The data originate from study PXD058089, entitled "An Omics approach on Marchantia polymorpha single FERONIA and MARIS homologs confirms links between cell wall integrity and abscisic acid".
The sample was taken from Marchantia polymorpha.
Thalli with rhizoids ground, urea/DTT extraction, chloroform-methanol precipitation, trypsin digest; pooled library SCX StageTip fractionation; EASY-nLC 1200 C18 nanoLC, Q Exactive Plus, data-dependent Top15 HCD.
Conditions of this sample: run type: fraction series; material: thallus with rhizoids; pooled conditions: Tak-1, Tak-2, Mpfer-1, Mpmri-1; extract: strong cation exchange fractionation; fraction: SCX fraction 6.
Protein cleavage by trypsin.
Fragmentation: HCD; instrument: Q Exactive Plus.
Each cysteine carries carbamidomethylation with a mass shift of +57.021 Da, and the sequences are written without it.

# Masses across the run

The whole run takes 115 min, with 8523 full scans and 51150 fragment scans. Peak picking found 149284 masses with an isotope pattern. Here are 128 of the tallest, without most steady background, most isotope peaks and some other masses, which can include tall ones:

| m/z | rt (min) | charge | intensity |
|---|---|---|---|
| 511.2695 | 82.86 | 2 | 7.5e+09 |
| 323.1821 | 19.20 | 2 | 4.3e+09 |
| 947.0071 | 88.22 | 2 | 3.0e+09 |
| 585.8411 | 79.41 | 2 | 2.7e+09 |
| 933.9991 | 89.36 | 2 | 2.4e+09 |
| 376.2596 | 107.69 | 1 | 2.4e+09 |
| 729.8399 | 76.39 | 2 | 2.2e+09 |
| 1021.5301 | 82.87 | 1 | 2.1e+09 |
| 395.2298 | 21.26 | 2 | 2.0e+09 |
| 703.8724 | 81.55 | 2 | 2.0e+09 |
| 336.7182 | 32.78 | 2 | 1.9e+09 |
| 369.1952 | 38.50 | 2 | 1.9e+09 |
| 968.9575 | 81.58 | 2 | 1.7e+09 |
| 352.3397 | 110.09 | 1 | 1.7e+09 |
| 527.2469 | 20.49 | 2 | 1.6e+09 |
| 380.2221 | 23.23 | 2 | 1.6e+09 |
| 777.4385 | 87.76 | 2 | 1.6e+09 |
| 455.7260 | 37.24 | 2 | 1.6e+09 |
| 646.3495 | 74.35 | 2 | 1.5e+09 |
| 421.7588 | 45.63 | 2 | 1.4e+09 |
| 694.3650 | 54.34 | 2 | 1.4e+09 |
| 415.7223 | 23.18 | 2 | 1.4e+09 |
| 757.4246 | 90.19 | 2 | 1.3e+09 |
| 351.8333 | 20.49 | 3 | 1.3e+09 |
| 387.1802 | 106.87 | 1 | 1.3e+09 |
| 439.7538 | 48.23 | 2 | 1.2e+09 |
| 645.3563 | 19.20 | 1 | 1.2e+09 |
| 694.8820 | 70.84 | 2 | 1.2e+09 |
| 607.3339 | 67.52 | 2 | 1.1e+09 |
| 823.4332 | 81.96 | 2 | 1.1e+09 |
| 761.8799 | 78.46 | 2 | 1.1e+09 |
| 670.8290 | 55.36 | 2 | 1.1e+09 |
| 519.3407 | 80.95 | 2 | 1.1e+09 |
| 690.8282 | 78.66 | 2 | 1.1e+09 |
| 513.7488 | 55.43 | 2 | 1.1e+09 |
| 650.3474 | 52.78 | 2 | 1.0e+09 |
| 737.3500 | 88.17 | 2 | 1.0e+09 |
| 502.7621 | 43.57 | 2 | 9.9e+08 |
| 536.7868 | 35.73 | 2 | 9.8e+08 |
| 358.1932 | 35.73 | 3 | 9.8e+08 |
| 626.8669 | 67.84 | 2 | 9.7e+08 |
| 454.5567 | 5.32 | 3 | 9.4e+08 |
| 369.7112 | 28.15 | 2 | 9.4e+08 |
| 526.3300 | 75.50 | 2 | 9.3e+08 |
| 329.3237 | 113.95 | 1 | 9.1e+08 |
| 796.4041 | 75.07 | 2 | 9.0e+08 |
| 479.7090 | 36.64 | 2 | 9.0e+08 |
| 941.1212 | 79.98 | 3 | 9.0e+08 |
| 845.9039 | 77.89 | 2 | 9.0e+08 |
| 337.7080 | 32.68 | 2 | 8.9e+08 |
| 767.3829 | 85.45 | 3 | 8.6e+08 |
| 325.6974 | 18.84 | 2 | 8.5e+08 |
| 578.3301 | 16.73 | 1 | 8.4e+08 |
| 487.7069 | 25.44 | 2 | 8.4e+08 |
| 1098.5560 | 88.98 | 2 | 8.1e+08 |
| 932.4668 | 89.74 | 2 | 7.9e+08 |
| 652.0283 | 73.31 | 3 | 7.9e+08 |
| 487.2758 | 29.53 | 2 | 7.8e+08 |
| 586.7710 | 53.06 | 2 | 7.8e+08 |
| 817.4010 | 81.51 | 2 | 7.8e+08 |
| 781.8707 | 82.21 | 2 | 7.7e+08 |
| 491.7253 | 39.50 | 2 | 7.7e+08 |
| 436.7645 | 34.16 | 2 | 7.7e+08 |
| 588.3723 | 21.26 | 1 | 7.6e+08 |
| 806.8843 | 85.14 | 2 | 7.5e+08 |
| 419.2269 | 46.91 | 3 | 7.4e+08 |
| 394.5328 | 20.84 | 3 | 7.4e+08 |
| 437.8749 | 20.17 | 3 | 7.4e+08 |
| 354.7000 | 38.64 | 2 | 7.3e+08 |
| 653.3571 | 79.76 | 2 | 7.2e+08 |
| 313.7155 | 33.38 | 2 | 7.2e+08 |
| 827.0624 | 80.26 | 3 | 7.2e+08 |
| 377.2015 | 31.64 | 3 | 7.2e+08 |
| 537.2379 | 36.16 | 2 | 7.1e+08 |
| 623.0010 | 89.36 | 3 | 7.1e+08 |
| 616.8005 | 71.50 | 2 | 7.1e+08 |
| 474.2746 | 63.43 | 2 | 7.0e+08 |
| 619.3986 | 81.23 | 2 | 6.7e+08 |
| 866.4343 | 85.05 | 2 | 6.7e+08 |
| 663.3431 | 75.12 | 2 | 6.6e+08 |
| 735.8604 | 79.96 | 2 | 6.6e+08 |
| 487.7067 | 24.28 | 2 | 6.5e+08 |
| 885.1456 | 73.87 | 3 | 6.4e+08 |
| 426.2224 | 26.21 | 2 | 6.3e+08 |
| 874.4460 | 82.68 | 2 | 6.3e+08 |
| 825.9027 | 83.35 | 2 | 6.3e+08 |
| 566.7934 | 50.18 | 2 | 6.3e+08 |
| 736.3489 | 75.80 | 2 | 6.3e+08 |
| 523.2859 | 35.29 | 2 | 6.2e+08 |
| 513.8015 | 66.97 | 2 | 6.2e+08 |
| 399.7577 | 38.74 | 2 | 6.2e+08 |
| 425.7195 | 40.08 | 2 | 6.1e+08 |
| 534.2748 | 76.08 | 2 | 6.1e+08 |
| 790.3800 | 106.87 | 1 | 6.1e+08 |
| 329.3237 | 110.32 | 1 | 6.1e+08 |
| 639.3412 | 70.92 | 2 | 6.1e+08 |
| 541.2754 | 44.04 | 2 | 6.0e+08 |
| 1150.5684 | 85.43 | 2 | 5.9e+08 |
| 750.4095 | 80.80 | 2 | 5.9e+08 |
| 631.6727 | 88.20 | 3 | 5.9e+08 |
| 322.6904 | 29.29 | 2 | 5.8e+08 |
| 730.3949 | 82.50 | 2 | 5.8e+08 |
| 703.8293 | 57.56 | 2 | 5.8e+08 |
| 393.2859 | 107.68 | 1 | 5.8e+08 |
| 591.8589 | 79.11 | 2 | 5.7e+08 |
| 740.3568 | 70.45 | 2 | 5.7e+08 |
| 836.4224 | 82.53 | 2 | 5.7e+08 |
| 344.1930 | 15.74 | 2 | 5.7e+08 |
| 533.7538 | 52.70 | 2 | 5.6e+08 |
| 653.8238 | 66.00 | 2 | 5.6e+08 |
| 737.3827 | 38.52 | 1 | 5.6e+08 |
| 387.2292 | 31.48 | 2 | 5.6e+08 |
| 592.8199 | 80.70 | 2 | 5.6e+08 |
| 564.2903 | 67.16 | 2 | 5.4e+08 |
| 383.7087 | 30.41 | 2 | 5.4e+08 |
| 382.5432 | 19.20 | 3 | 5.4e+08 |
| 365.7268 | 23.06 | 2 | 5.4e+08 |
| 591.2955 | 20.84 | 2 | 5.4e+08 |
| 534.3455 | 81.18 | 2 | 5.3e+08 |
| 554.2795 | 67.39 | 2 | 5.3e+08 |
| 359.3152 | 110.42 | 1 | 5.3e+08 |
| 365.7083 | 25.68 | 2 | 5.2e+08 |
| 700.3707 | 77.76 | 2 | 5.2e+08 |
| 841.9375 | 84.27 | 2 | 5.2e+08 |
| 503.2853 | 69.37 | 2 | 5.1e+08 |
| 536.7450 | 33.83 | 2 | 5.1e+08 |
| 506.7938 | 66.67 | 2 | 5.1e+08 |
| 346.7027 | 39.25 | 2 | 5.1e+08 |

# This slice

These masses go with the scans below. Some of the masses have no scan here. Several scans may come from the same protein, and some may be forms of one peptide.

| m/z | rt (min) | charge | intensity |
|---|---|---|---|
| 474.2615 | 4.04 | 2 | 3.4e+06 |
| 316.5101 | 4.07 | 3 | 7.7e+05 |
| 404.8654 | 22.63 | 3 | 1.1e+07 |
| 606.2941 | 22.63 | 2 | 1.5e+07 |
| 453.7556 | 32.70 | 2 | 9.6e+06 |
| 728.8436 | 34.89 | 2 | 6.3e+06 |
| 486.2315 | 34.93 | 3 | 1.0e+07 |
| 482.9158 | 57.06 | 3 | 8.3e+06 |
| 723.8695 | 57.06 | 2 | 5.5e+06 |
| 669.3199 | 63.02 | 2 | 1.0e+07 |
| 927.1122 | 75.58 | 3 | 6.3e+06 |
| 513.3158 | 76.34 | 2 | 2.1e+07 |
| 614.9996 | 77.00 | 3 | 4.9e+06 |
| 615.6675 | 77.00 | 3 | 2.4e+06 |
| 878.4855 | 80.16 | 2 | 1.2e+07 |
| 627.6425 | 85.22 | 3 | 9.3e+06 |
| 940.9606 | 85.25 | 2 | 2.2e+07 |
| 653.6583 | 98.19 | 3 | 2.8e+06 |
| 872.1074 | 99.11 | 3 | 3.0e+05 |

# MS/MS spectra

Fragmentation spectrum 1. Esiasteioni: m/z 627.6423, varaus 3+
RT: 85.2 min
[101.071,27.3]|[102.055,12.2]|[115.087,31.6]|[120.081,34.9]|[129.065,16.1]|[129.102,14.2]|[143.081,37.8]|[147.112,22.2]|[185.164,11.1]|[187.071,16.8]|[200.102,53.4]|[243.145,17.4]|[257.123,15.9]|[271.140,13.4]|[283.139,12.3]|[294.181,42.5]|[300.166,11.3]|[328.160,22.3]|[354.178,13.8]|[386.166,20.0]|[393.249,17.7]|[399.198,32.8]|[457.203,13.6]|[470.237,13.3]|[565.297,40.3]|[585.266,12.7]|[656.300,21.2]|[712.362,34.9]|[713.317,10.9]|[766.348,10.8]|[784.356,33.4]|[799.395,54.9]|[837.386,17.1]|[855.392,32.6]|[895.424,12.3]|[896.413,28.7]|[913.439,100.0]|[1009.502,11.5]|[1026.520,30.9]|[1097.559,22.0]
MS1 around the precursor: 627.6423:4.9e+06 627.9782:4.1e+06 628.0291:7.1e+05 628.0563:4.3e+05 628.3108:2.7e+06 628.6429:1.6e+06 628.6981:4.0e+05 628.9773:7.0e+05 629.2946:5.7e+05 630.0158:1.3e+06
What it could be: {"AAGAGAAGEQALNSFGDVFK": "99%"}
Protein: Chalcone-flavonone isomerase family protein (AXG93_632s1010, A0A176WJY5)
Annotation:
- 913.439: y8
- 799.395: y7
- 200.102: b3
- 294.181: y2
- 565.297: y5
- 143.081: b2
- 712.362: y6
- 120.081: imm. F
- 784.356: b10
- 399.198: b6
- 855.392: b11
- 115.087: a2
- 1026.520: y9
- 896.413: y8-NH3
- 101.071: imm. Q
- 328.160: b5
- 147.112: y1
- 1097.559: y10
- 656.300: b9
- 386.166: int(AGEQ)
- 393.249: y3
- 243.145: a4
- 837.386: b11-H2O
- 187.071: int(GE)
- 129.065: int(AG)
- 257.123: int(AGAG)
- 129.102: y1-H2O
- 271.140: b4
- 470.237: b7
- 895.424: y8-H2O
- 102.055: imm. E
- 1009.502: y9-NH3
- 300.166: a5
- 766.348: b10-H2O

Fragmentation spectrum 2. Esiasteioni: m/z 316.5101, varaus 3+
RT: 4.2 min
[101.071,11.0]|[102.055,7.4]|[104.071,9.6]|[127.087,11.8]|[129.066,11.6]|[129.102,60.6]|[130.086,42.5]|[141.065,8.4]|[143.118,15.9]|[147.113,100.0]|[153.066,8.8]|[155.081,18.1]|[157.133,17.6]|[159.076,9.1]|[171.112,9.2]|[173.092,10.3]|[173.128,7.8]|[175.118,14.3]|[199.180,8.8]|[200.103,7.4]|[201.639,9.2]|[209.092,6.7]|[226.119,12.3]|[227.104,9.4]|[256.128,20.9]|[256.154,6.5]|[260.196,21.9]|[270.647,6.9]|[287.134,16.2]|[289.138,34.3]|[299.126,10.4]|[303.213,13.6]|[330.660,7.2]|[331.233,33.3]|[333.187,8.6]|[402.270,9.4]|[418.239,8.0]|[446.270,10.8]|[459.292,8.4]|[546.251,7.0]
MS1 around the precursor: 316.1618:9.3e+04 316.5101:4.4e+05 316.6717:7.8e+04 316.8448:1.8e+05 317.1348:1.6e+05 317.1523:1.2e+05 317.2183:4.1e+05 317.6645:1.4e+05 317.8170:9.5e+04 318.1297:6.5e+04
What it could be: {"DKSTGGAAIK": "99%"}
Protein: Uncharacterized protein (AXG93_4019s1090, A0A176WK63)
Annotation:
- 147.113: y1
- 129.102: y1-H2O
- 130.086: y1-NH3
- 331.233: y3
- 260.196: y2
- 287.134: int(TGGA)
- 226.119: b2-H2O
- 227.104: b2-NH3
- 402.270: y4
- 201.639: y4^2
- 459.292: y5
- 200.103: int(GAA)
- 546.251: b6

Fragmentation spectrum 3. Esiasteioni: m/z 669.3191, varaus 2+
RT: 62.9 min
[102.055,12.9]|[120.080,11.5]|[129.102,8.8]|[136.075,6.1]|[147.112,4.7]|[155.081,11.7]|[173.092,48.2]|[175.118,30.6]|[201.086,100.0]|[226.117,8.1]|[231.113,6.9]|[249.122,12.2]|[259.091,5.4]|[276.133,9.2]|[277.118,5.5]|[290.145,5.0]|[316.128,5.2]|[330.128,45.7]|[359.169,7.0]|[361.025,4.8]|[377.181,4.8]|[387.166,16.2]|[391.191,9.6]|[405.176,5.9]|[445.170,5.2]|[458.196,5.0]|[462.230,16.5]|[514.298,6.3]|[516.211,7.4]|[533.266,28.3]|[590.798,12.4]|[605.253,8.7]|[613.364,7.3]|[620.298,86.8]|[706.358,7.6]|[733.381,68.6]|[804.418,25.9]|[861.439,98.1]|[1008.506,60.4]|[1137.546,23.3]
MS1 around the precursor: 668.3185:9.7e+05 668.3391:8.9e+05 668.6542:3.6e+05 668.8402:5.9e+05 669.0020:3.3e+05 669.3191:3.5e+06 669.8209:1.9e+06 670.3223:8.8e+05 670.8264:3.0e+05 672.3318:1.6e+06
What it could be: {"AEEFGALSAATDR": "99%"}
Protein: Uncharacterized protein (AXG93_4019s1090, A0A176WK63)
Annotation:
- 201.086: b2
- 861.439: y9
- 620.298: y6
- 733.381: y7
- 1008.506: y10
- 173.092: a2
- 330.128: b3
- 175.118: y1
- 533.266: y5
- 804.418: y8
- 1137.546: y11
- 462.230: y4
- 102.055: imm. E
- 249.122: int(EF-CO)
- 120.080: imm. F
- 391.191: y3
- 276.133: int(FGA)
- 605.253: b6
- 516.211: b5-H2O
- 405.176: int(EFGA)
- 277.118: int(EF)
- 259.091: int(EE)
- 290.145: y2

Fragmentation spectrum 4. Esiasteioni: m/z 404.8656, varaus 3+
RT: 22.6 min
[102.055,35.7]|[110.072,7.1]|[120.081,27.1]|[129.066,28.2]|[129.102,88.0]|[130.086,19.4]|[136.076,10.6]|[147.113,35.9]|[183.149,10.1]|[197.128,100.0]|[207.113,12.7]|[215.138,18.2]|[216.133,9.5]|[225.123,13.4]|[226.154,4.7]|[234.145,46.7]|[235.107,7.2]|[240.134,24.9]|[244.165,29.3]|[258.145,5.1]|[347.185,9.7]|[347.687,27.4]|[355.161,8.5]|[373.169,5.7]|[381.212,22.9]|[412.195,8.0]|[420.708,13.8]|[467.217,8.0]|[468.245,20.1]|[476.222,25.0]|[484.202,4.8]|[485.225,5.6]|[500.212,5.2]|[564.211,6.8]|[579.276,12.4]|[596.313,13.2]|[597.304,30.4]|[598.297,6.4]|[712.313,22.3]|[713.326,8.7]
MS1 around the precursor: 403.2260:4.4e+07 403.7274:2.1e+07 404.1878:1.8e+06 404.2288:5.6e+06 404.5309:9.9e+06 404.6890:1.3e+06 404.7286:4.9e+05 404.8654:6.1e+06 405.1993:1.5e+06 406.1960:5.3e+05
What it could be: {"EIEKDESFSK as its M+1 isotope": "50%", "ELEKDESFSK as its M+1 isotope": "50%"}
The sequence fits with Ile and with Leu.
Protein: Chalcone-flavonone isomerase family protein (AXG93_632s1010, A0A176WJY5)
Annotation under the best match:
- 129.102: y1-H2O
- 234.145: y2
- 147.113: y1
- 102.055: a1
- 120.081: imm. F
- 476.222: y8-H2O^2
- 240.134: int(EK-H2O)
- 381.212: y3
- 712.313: y6
- 468.245: y4
- 130.086: y1-NH3
- 215.138: a2
- 420.708: y7^2
- 225.123: b2-H2O
- 207.113: int(SF-CO)
- 579.276: y5-H2O
- 216.133: y2-H2O
- 355.161: int(EKD-H2O)
- 412.195: y7-NH3^2
- 235.107: int(SF)
- 373.169: int(EKD)
- 485.225: y8^2
- 258.145: int(EK)

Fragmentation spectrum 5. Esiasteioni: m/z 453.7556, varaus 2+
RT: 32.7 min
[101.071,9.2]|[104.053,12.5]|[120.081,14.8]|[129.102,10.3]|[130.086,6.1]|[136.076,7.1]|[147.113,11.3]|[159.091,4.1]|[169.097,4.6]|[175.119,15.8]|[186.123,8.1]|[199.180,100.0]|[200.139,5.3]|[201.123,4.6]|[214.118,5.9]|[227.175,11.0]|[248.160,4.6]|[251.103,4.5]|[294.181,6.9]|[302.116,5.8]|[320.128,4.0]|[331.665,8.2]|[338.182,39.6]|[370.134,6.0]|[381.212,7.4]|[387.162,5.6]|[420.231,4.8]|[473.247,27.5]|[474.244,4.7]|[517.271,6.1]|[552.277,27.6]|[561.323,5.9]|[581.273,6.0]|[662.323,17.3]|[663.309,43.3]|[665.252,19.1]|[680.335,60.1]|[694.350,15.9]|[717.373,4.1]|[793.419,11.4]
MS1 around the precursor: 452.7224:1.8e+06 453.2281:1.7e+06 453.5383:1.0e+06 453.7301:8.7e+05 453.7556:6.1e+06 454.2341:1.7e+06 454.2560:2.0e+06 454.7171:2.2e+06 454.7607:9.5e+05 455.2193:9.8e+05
What it could be: {"LIQGNSFK": "99%"}
Protein: Rhodanese domain-containing protein (Mp_6g02370, A0AAF6BMQ4)
Annotation:
- 199.180: a2
- 680.335: y6
- 663.309: y6-NH3
- 552.277: y5
- 662.323: y6-H2O
- 120.081: imm. F
- 793.419: y7
- 147.113: y1
- 227.175: b2
- 129.102: y1-H2O
- 101.071: imm. Q
- 331.665: y6-H2O^2
- 381.212: y3
- 294.181: y2
- 130.086: y1-NH3
- 387.162: int(QGNS)

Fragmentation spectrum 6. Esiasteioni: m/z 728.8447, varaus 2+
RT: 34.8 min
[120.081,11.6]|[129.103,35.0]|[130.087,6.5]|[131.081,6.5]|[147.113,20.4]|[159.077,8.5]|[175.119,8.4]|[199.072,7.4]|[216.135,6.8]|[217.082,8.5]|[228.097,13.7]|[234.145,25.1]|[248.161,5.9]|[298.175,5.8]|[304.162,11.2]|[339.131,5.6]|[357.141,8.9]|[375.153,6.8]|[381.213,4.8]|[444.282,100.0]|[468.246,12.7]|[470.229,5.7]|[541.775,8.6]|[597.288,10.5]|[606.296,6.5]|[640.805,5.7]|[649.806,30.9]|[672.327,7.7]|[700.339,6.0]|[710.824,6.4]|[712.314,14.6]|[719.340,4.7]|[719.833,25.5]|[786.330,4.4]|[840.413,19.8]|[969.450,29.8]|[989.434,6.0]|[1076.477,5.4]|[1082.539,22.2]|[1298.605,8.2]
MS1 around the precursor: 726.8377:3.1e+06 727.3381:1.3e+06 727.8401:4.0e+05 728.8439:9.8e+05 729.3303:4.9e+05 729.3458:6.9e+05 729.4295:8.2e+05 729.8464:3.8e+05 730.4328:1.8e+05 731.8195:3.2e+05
What it could be: {"GTSELEKDESFSK": "99%"}
Protein: Chalcone-flavonone isomerase family protein (AXG93_632s1010, A0A176WJY5)
Annotation:
- 129.103: y1-H2O
- 649.806: y11^2
- 969.450: y8
- 719.833: precursor-H2O^2
- 234.145: y2
- 1082.539: y9
- 147.113: y1
- 840.413: y7
- 712.314: y6
- 228.097: b3-H2O
- 468.246: y4
- 120.081: imm. F
- 597.288: y5
- 357.141: b4-H2O
- 541.775: y9^2
- 159.077: b2
- 217.082: int(SE)
- 1298.605: y11
- 199.072: int(SE-H2O)
- 216.135: y2-H2O
- 375.153: b4
- 130.087: y1-NH3
- 606.296: y10^2
- 131.081: a2
- 700.339: y12^2
- 989.434: b9
- 470.229: b5-H2O
- 640.805: y11-H2O^2
- 1076.477: b10
- 381.213: y3

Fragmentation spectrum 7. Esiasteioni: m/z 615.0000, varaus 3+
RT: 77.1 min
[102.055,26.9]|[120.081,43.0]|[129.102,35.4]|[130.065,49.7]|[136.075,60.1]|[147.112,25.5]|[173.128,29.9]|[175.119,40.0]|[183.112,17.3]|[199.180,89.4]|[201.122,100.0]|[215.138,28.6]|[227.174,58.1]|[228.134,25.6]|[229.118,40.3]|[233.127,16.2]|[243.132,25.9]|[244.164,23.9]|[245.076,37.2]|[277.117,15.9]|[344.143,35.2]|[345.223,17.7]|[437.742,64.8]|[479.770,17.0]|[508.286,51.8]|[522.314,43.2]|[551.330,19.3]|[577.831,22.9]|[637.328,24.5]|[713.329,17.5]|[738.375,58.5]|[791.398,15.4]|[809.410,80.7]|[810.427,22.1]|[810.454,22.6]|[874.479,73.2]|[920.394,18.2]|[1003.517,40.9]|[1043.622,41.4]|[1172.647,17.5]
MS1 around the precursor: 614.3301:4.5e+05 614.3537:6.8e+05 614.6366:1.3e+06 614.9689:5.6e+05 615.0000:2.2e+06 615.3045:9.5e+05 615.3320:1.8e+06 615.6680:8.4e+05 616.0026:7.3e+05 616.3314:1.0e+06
What it could be: {"VEDEVVEPVTNIKFPK": "90%"}
Protein: Chalcone-flavonone isomerase family protein (AXG93_632s1010, A0A176WJY5)
Annotation:
- 201.122: a2
- 522.314: y9^2
- 120.081: imm. F
- 1043.622: y9
- 229.118: b2
- 129.102: y1-H2O
- 344.143: b3
- 102.055: imm. E
- 147.112: y1
- 244.164: y2
- 577.831: y10-H2O^2
Probable second peptide in the scan: LNTDESPYIATEYGIR, charge 3, m/z 614.64; its peaks: y1 175.119, b2 228.134, y3 345.223, y4 508.286, y5 637.328, y6 738.375, y7 809.410, b8 920.394

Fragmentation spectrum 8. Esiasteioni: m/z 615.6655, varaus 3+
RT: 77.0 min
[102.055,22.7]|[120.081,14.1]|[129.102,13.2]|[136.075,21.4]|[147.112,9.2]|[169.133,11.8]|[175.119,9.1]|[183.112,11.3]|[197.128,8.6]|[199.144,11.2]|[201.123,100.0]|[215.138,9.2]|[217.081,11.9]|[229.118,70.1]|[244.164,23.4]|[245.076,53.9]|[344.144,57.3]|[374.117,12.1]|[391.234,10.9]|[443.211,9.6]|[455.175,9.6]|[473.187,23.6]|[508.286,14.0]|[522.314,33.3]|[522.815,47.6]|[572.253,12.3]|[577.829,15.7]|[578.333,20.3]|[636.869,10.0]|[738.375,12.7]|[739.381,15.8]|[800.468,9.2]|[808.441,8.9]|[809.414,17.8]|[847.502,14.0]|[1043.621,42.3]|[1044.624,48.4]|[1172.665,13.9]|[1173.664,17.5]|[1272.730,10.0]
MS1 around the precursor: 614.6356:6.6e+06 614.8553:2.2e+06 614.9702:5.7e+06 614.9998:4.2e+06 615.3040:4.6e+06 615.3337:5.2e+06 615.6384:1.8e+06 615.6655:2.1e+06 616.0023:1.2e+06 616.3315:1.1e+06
What it could be: {"VEDEVVEPVTNIKFPK as its M+2 isotope": "90%"}
Protein: Chalcone-flavonone isomerase family protein (AXG93_632s1010, A0A176WJY5)
Annotation:
- 201.123: a2
- 229.118: b2
- 344.144: b3
- 245.076: int(ED)
- 1044.624: y9 13C
- 522.815: y9^2 13C
- 1043.621: y9
- 522.314: y9^2
- 473.187: b4
- 244.164: y2
- 102.055: imm. E
- 578.333: y10-H2O^2 13C
- 1173.664: y10 13C
- 577.829: y10-H2O^2
- 120.081: imm. F
- 847.502: y7
- 1172.665: y10
- 129.102: y1-H2O
- 572.253: b5
- 374.117: int(EDE)
- 217.081: int(ED-CO)
- 169.133: int(PV-CO)
- 199.144: int(VV)
- 391.234: y3
- 455.175: b4-H2O
- 443.211: int(DEVV)
- 147.112: y1
- 197.128: int(PV)

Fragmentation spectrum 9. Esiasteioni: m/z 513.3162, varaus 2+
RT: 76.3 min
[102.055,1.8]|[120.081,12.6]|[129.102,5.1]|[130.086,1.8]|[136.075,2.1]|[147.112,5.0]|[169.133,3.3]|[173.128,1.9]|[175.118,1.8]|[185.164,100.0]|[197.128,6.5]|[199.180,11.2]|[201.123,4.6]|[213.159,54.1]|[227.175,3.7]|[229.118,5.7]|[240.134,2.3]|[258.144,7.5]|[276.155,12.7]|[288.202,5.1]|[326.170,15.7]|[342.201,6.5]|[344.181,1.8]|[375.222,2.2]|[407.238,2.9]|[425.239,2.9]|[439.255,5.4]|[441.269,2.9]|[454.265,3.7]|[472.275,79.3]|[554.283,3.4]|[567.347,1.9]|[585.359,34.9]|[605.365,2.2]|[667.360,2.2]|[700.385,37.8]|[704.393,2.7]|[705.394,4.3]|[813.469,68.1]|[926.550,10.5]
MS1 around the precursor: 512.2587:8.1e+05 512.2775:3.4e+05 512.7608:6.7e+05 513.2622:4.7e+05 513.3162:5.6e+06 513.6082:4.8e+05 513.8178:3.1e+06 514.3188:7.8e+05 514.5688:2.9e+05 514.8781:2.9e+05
What it could be: {"VLIDIPVEK": "99%"}
Protein: Chalcone-flavonone isomerase family protein (AXG93_632s1010, A0A176WJY5)
Annotation:
- 185.164: a2
- 472.275: y4
- 813.469: y7
- 213.159: b2
- 700.385: y6
- 585.359: y5
- 326.170: int(DIP)
- 276.155: y2
- 199.180: int(LI-CO)
- 926.550: y8
- 258.144: y2-H2O
- 197.128: int(PV)
- 342.201: int(LID)
- 229.118: int(ID)
- 439.255: int(IDIP)
- 129.102: y1-H2O
- 147.112: y1
- 201.123: int(ID-CO)
- 454.265: y4-H2O
- 227.175: int(LI)
- 169.133: int(PV-CO)
- 441.269: b4
- 407.238: y7^2
- 425.239: int(DIPV)
- 375.222: y3
- 567.347: y5-H2O
- 130.086: y1-NH3
- 102.055: imm. E

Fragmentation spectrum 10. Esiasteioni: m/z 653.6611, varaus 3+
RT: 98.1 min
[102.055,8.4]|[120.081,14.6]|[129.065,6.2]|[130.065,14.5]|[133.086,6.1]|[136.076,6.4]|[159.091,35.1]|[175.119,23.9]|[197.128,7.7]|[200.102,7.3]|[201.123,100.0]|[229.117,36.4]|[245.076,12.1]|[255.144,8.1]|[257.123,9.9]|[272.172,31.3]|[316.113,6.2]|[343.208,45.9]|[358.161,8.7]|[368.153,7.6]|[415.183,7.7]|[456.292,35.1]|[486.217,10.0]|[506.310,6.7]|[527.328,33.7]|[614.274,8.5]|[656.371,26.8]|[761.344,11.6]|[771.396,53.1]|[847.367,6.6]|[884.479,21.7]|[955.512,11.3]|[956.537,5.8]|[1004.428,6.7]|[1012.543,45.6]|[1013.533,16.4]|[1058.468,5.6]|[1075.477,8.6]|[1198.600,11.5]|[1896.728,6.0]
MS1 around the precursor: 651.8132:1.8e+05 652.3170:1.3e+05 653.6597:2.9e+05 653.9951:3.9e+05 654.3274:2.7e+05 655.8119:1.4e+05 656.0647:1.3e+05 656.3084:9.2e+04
What it could be: {"DIEGAQFWGALDEALAPR": "99%"}
Protein: Chalcone-flavonone isomerase family protein (AXG93_632s1010, A0A176WJY5)
Annotation:
- 201.123: a2
- 771.396: y7
- 343.208: y3
- 1012.543: y10
- 229.117: b2
- 456.292: y4
- 159.091: imm. W
- 527.328: y5
- 272.172: y2
- 656.371: y6
- 175.119: y1
- 884.479: y8
- 120.081: imm. F
- 245.076: int(DE)
- 761.344: b7
- 1198.600: y11
- 955.512: y9
- 486.217: b5
- 257.123: int(GAQ)
- 358.161: b3
- 1075.477: b10
- 614.274: b6
- 102.055: imm. E
- 255.144: y2-NH3
- 415.183: b4
- 200.102: int(AQ)
- 1004.428: b9
- 129.065: int(GA)
- 316.113: int(DEA)
- 1058.468: b10-NH3

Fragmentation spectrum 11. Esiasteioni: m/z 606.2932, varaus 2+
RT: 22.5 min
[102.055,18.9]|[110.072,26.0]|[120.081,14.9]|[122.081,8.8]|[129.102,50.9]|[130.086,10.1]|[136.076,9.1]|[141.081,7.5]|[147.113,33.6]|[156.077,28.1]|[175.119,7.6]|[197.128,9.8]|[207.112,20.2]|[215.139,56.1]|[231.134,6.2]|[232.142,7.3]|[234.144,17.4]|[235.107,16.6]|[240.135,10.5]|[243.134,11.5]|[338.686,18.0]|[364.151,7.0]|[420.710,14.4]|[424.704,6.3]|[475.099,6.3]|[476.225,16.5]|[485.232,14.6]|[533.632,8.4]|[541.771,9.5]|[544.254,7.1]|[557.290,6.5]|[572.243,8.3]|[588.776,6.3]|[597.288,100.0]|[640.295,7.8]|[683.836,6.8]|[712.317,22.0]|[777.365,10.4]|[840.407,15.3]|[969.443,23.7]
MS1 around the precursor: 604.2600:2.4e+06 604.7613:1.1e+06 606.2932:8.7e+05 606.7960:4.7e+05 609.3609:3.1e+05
Against scan 6, the neutral mass is about 245.10 Da lighter. The peaks in common include scan 6's y1, y2, y5, y6, y7, y8 and y9^2.
What it could be: {"ELEKDESFSK": "65%", "EIEKDESFSK": "35%"}
The sequence fits with Ile and with Leu.
Protein: Chalcone-flavonone isomerase family protein (AXG93_632s1010, A0A176WJY5)
Annotation under the best match:
- 597.288: y5
- 215.139: a2
- 129.102: y1-H2O
- 147.113: y1
- 969.443: y8
- 712.317: y6
- 207.112: int(SF-CO)
- 102.055: a1
- 234.144: y2
- 235.107: int(SF)
- 476.225: y8-H2O^2
- 840.407: y7
- 120.081: imm. F
- 485.232: y8^2
- 420.710: y7^2
- 243.134: b2
- 130.086: y1-NH3
- 541.771: y9^2
- 364.151: int(ESF)

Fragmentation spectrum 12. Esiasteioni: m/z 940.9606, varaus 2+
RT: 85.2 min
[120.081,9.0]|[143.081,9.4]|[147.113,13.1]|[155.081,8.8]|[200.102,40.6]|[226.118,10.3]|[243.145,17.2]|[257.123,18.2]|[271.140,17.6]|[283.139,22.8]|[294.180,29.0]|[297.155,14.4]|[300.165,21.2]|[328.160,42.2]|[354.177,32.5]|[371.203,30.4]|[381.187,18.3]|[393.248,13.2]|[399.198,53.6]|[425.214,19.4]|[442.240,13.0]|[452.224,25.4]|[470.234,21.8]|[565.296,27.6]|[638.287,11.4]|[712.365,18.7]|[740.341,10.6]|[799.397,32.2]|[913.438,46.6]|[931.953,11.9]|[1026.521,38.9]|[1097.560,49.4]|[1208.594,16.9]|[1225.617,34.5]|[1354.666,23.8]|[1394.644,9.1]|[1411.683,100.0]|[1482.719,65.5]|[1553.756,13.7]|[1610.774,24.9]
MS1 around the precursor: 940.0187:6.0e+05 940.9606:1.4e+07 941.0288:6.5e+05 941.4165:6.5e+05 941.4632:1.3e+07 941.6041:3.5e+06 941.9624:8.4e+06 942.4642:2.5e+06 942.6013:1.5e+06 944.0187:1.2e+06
The same neutral mass as scan 1, in a different charge state and at about the same time. The peaks in common include scan 1's y2, y3, y5, y6, y7, y8, y9 and y10.
What it could be: {"AAGAGAAGEQALNSFGDVFK": "99%"}
Protein: Chalcone-flavonone isomerase family protein (AXG93_632s1010, A0A176WJY5)
Annotation:
- 1411.683: y13
- 1482.719: y14
- 399.198: b6
- 1097.560: y10
- 913.438: y8
- 328.160: b5
- 200.102: b3
- 1026.521: y9
- 1225.617: y11
- 799.397: y7
- 371.203: a6
- 294.180: y2
- 565.296: y5
- 452.224: b7-H2O
- 1610.774: y16
- 1354.666: y12
- 470.234: b7
- 300.165: a5
- 712.365: y6
- 381.187: b6-H2O
- 257.123: int(AGAG)
- 271.140: b4
- 243.145: a4
- 1208.594: y11-NH3
- 1553.756: y15
- 393.248: y3
- 147.113: y1
- 442.240: a7
- 931.953: precursor-H2O^2
- 638.287: b9-H2O
- 143.081: b2
- 1394.644: y13-NH3
- 120.081: imm. F

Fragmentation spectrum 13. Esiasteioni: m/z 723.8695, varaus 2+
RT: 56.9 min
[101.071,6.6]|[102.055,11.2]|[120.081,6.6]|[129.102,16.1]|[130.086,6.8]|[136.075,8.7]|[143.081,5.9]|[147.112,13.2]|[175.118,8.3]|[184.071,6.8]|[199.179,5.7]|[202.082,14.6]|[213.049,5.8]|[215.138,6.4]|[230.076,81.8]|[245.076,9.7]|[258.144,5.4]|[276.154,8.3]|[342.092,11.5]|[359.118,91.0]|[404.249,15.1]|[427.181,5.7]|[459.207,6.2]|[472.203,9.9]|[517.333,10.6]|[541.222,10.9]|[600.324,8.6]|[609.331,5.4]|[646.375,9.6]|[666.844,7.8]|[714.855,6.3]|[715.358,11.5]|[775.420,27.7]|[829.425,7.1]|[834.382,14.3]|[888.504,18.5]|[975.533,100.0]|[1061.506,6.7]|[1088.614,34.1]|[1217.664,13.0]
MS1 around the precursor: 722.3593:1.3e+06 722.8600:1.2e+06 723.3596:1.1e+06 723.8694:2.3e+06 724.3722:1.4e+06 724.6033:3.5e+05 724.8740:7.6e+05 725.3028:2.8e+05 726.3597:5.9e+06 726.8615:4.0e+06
What it could be: {"NDEISIEELKEK": "99%"}
Protein: anthranilate synthase (AXG93_1550s1130, A0A176WQ25)
Annotation:
- 975.533: y8
- 359.118: b3
- 230.076: b2
- 1088.614: y9
- 775.420: y6
- 888.504: y7
- 129.102: y1-H2O
- 404.249: y3
- 202.082: a2
- 147.112: y1
- 1217.664: y10
- 342.092: b3-NH3
- 715.358: precursor-NH3^2
- 102.055: imm. E
- 541.222: b5-H2O
- 517.333: y4
- 472.203: b4
- 245.076: int(DE)
- 646.375: y5
- 600.324: y10-H2O^2
- 276.154: y2
- 666.844: y11^2
- 130.086: y1-NH3
- 714.855: precursor-H2O^2
- 459.207: int(SIEE)
- 213.049: b2-NH3
- 258.144: y2-H2O
- 609.331: y10^2

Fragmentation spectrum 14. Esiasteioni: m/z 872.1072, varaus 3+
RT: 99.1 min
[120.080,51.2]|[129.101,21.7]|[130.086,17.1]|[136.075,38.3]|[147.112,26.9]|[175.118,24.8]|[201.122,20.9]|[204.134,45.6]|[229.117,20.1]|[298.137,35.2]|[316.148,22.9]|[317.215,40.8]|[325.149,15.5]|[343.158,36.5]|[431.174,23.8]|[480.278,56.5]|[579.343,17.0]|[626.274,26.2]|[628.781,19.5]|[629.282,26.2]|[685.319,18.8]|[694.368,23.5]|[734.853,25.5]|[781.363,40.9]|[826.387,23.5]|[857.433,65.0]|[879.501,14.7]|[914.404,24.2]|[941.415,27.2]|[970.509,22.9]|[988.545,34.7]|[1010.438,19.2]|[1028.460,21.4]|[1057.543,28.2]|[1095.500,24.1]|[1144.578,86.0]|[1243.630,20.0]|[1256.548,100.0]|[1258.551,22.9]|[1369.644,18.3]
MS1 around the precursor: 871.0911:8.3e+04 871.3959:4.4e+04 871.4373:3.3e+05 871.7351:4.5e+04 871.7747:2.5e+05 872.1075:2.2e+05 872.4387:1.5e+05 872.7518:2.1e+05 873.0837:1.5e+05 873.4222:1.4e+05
What it could be: {"SPSAPDASIDSLDLVSSLYDVYLGK as its M+2 isotope": "98%"}
Protein: Chalcone-flavonone isomerase family protein (AXG93_632s1010, A0A176WJY5)
Annotation:
- 1256.548: b13
- 1144.578: y10
- 857.433: y7
- 480.278: y4
- 204.134: y2
- 317.215: y3
- 136.075: imm. Y
- 343.158: b4
- 298.137: int(SID-H2O)
- 1057.543: y9
- 941.415: b10
- 147.112: y1
- 626.274: b7
- 431.174: int(DSLD)
- 694.368: y6
- 826.387: b9
- 316.148: int(SID)
- 970.509: y8
- 129.101: y1-H2O
- 1028.460: b11
- 201.122: int(SI)
- 229.117: int(ID)
- 1243.630: y11
- 1010.438: b11-H2O
- 1369.644: b14
- 130.086: y1-NH3
- 579.343: y5
- 325.149: b4-H2O

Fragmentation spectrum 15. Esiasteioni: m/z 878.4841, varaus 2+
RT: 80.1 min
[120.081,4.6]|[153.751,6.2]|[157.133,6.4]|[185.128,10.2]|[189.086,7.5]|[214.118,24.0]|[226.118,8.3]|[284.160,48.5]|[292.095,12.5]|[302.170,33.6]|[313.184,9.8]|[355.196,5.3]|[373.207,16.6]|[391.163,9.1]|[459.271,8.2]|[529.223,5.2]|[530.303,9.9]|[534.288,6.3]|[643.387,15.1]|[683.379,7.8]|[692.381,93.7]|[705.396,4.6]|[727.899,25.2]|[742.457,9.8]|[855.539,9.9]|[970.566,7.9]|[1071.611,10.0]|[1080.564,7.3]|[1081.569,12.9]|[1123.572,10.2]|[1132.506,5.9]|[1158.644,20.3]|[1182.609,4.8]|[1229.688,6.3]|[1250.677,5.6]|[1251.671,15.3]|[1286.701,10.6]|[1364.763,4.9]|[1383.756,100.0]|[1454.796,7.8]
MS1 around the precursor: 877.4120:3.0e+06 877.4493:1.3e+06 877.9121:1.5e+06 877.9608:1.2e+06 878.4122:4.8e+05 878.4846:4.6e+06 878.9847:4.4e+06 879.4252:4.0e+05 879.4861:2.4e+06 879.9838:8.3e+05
What it could be: {"STIAPGASTDLVLAGAGVR": "99%"}
Protein: Chalcone-flavonone isomerase family protein (AXG93_632s1010, A0A176WJY5)
Annotation:
- 1383.756: y15
- 692.381: y15^2
- 284.160: b3-H2O
- 302.170: b3
- 727.899: y16^2
- 1158.644: y12
- 373.207: b4
- 643.387: y7
- 1286.701: y14
- 185.128: int(IA)
- 1071.611: y11
- 855.539: y9
- 530.303: y6
- 313.184: int(LAGA)
- 742.457: y8
- 226.118: int(APG)
- 459.271: y5
- 970.566: y10
- 683.379: y15-H2O^2
- 1454.796: y16
- 189.086: b2
- 157.133: int(IA-CO)
- 1229.688: y13
- 355.196: b4-H2O
- 529.223: int(PGASTD)
Probable second peptide in the scan: SGM(+15.99)VLGLGTGSTAAFAVAK, charge 2, m/z 877.46; its peaks: b3 292.095, b4 391.163, y12 1080.564, y14 1250.677

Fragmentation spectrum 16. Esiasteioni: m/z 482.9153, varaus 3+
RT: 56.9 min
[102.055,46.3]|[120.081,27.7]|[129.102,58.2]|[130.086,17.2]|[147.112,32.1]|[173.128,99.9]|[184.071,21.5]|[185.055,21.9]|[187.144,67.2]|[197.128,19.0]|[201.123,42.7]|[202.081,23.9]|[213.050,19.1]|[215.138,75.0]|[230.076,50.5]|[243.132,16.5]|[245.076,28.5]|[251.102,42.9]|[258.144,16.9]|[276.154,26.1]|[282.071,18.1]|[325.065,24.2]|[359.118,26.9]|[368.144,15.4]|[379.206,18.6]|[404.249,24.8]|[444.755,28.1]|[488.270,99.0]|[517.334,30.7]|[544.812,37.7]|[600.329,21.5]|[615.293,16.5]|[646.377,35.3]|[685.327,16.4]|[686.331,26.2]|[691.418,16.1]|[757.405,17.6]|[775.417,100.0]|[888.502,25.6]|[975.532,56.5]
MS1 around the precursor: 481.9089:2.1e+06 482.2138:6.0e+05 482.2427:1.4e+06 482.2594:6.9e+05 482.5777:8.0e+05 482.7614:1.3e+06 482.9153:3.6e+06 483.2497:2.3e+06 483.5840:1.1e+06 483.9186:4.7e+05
Same neutral mass as scan 13, at another charge and at about the same time. Recurring here: scan 13's y1, y2, y3, y4, y5, y6, y7 and y8.
What it could be: {"NDEISIEELKEK": "99%"}
Protein: anthranilate synthase (AXG93_1550s1130, A0A176WQ25)
Annotation:
- 775.417: y6
- 173.128: int(IS-CO)
- 488.270: y8^2
- 215.138: int(EI-CO)
- 129.102: y1-H2O
- 975.532: y8
- 230.076: b2
- 102.055: imm. E
- 201.123: int(IS)
- 544.812: y9^2
- 646.377: y5
- 147.112: y1
- 517.334: y4
- 245.076: int(DE)
- 444.755: y7^2
- 359.118: b3
- 276.154: y2
- 888.502: y7
- 404.249: y3
- 202.081: a2
- 600.329: y10-H2O^2
- 213.050: b2-NH3
- 379.206: y6-H2O^2
- 757.405: y6-H2O
- 130.086: y1-NH3
- 258.144: y2-H2O
- 243.132: int(EI)

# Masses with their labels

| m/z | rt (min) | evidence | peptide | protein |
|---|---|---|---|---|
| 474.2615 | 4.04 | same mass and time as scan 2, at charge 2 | DKSTGGAAIK | Uncharacterized protein (A0A176WK63) |
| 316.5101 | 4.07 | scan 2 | DKSTGGAAIK | Uncharacterized protein (A0A176WK63) |
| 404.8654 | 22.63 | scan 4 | EIEKDESFSK as its M+1 isotope (I or L uncertain) | Chalcone-flavonone isomerase family protein (A0A176WJY5) |
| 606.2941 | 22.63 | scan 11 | ELEKDESFSK (I or L uncertain) | Chalcone-flavonone isomerase family protein (A0A176WJY5) |
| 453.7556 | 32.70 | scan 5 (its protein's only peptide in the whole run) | LIQGNSFK | Rhodanese domain-containing protein (A0AAF6BMQ4) (rests on one peptide) |
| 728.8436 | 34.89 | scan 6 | GTSELEKDESFSK | Chalcone-flavonone isomerase family protein (A0A176WJY5) |
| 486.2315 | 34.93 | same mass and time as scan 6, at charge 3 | GTSELEKDESFSK | Chalcone-flavonone isomerase family protein (A0A176WJY5) |
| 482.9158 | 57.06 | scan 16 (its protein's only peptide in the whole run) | NDEISIEELKEK | anthranilate synthase (A0A176WQ25) (rests on one peptide) |
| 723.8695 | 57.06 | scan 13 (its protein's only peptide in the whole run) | NDEISIEELKEK | anthranilate synthase (A0A176WQ25) (rests on one peptide) |
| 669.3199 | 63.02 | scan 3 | AEEFGALSAATDR | Uncharacterized protein (A0A176WK63) |
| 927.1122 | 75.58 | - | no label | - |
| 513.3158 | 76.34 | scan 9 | VLIDIPVEK | Chalcone-flavonone isomerase family protein (A0A176WJY5) |
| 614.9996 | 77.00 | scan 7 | VEDEVVEPVTNIKFPK | Chalcone-flavonone isomerase family protein (A0A176WJY5) |
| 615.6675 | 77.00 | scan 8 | VEDEVVEPVTNIKFPK as its M+2 isotope | Chalcone-flavonone isomerase family protein (A0A176WJY5) |
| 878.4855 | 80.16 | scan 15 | STIAPGASTDLVLAGAGVR | Chalcone-flavonone isomerase family protein (A0A176WJY5) |
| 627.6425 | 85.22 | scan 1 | AAGAGAAGEQALNSFGDVFK | Chalcone-flavonone isomerase family protein (A0A176WJY5) |
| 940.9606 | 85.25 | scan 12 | AAGAGAAGEQALNSFGDVFK | Chalcone-flavonone isomerase family protein (A0A176WJY5) |
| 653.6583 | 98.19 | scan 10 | DIEGAQFWGALDEALAPR | Chalcone-flavonone isomerase family protein (A0A176WJY5) |
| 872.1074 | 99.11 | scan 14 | SPSAPDASIDSLDLVSSLYDVYLGK as its M+2 isotope | Chalcone-flavonone isomerase family protein (A0A176WJY5) |

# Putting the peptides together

- Scans 1, 4, 6, 7, 8, 9, 10, 11, 12, 14 and 15: 9 peptides of Chalcone-flavonone isomerase family protein (AXG93_632s1010, A0A176WJY5). These scans cover residues 86-120, 153-174, 183-200, 203-222 and 252-276 of its 314 residues.
- Scans 2 and 3: 2 peptides of Uncharacterized protein (AXG93_4019s1090, A0A176WK63). These scans cover residues 116-125 and 167-179 of its 242 residues.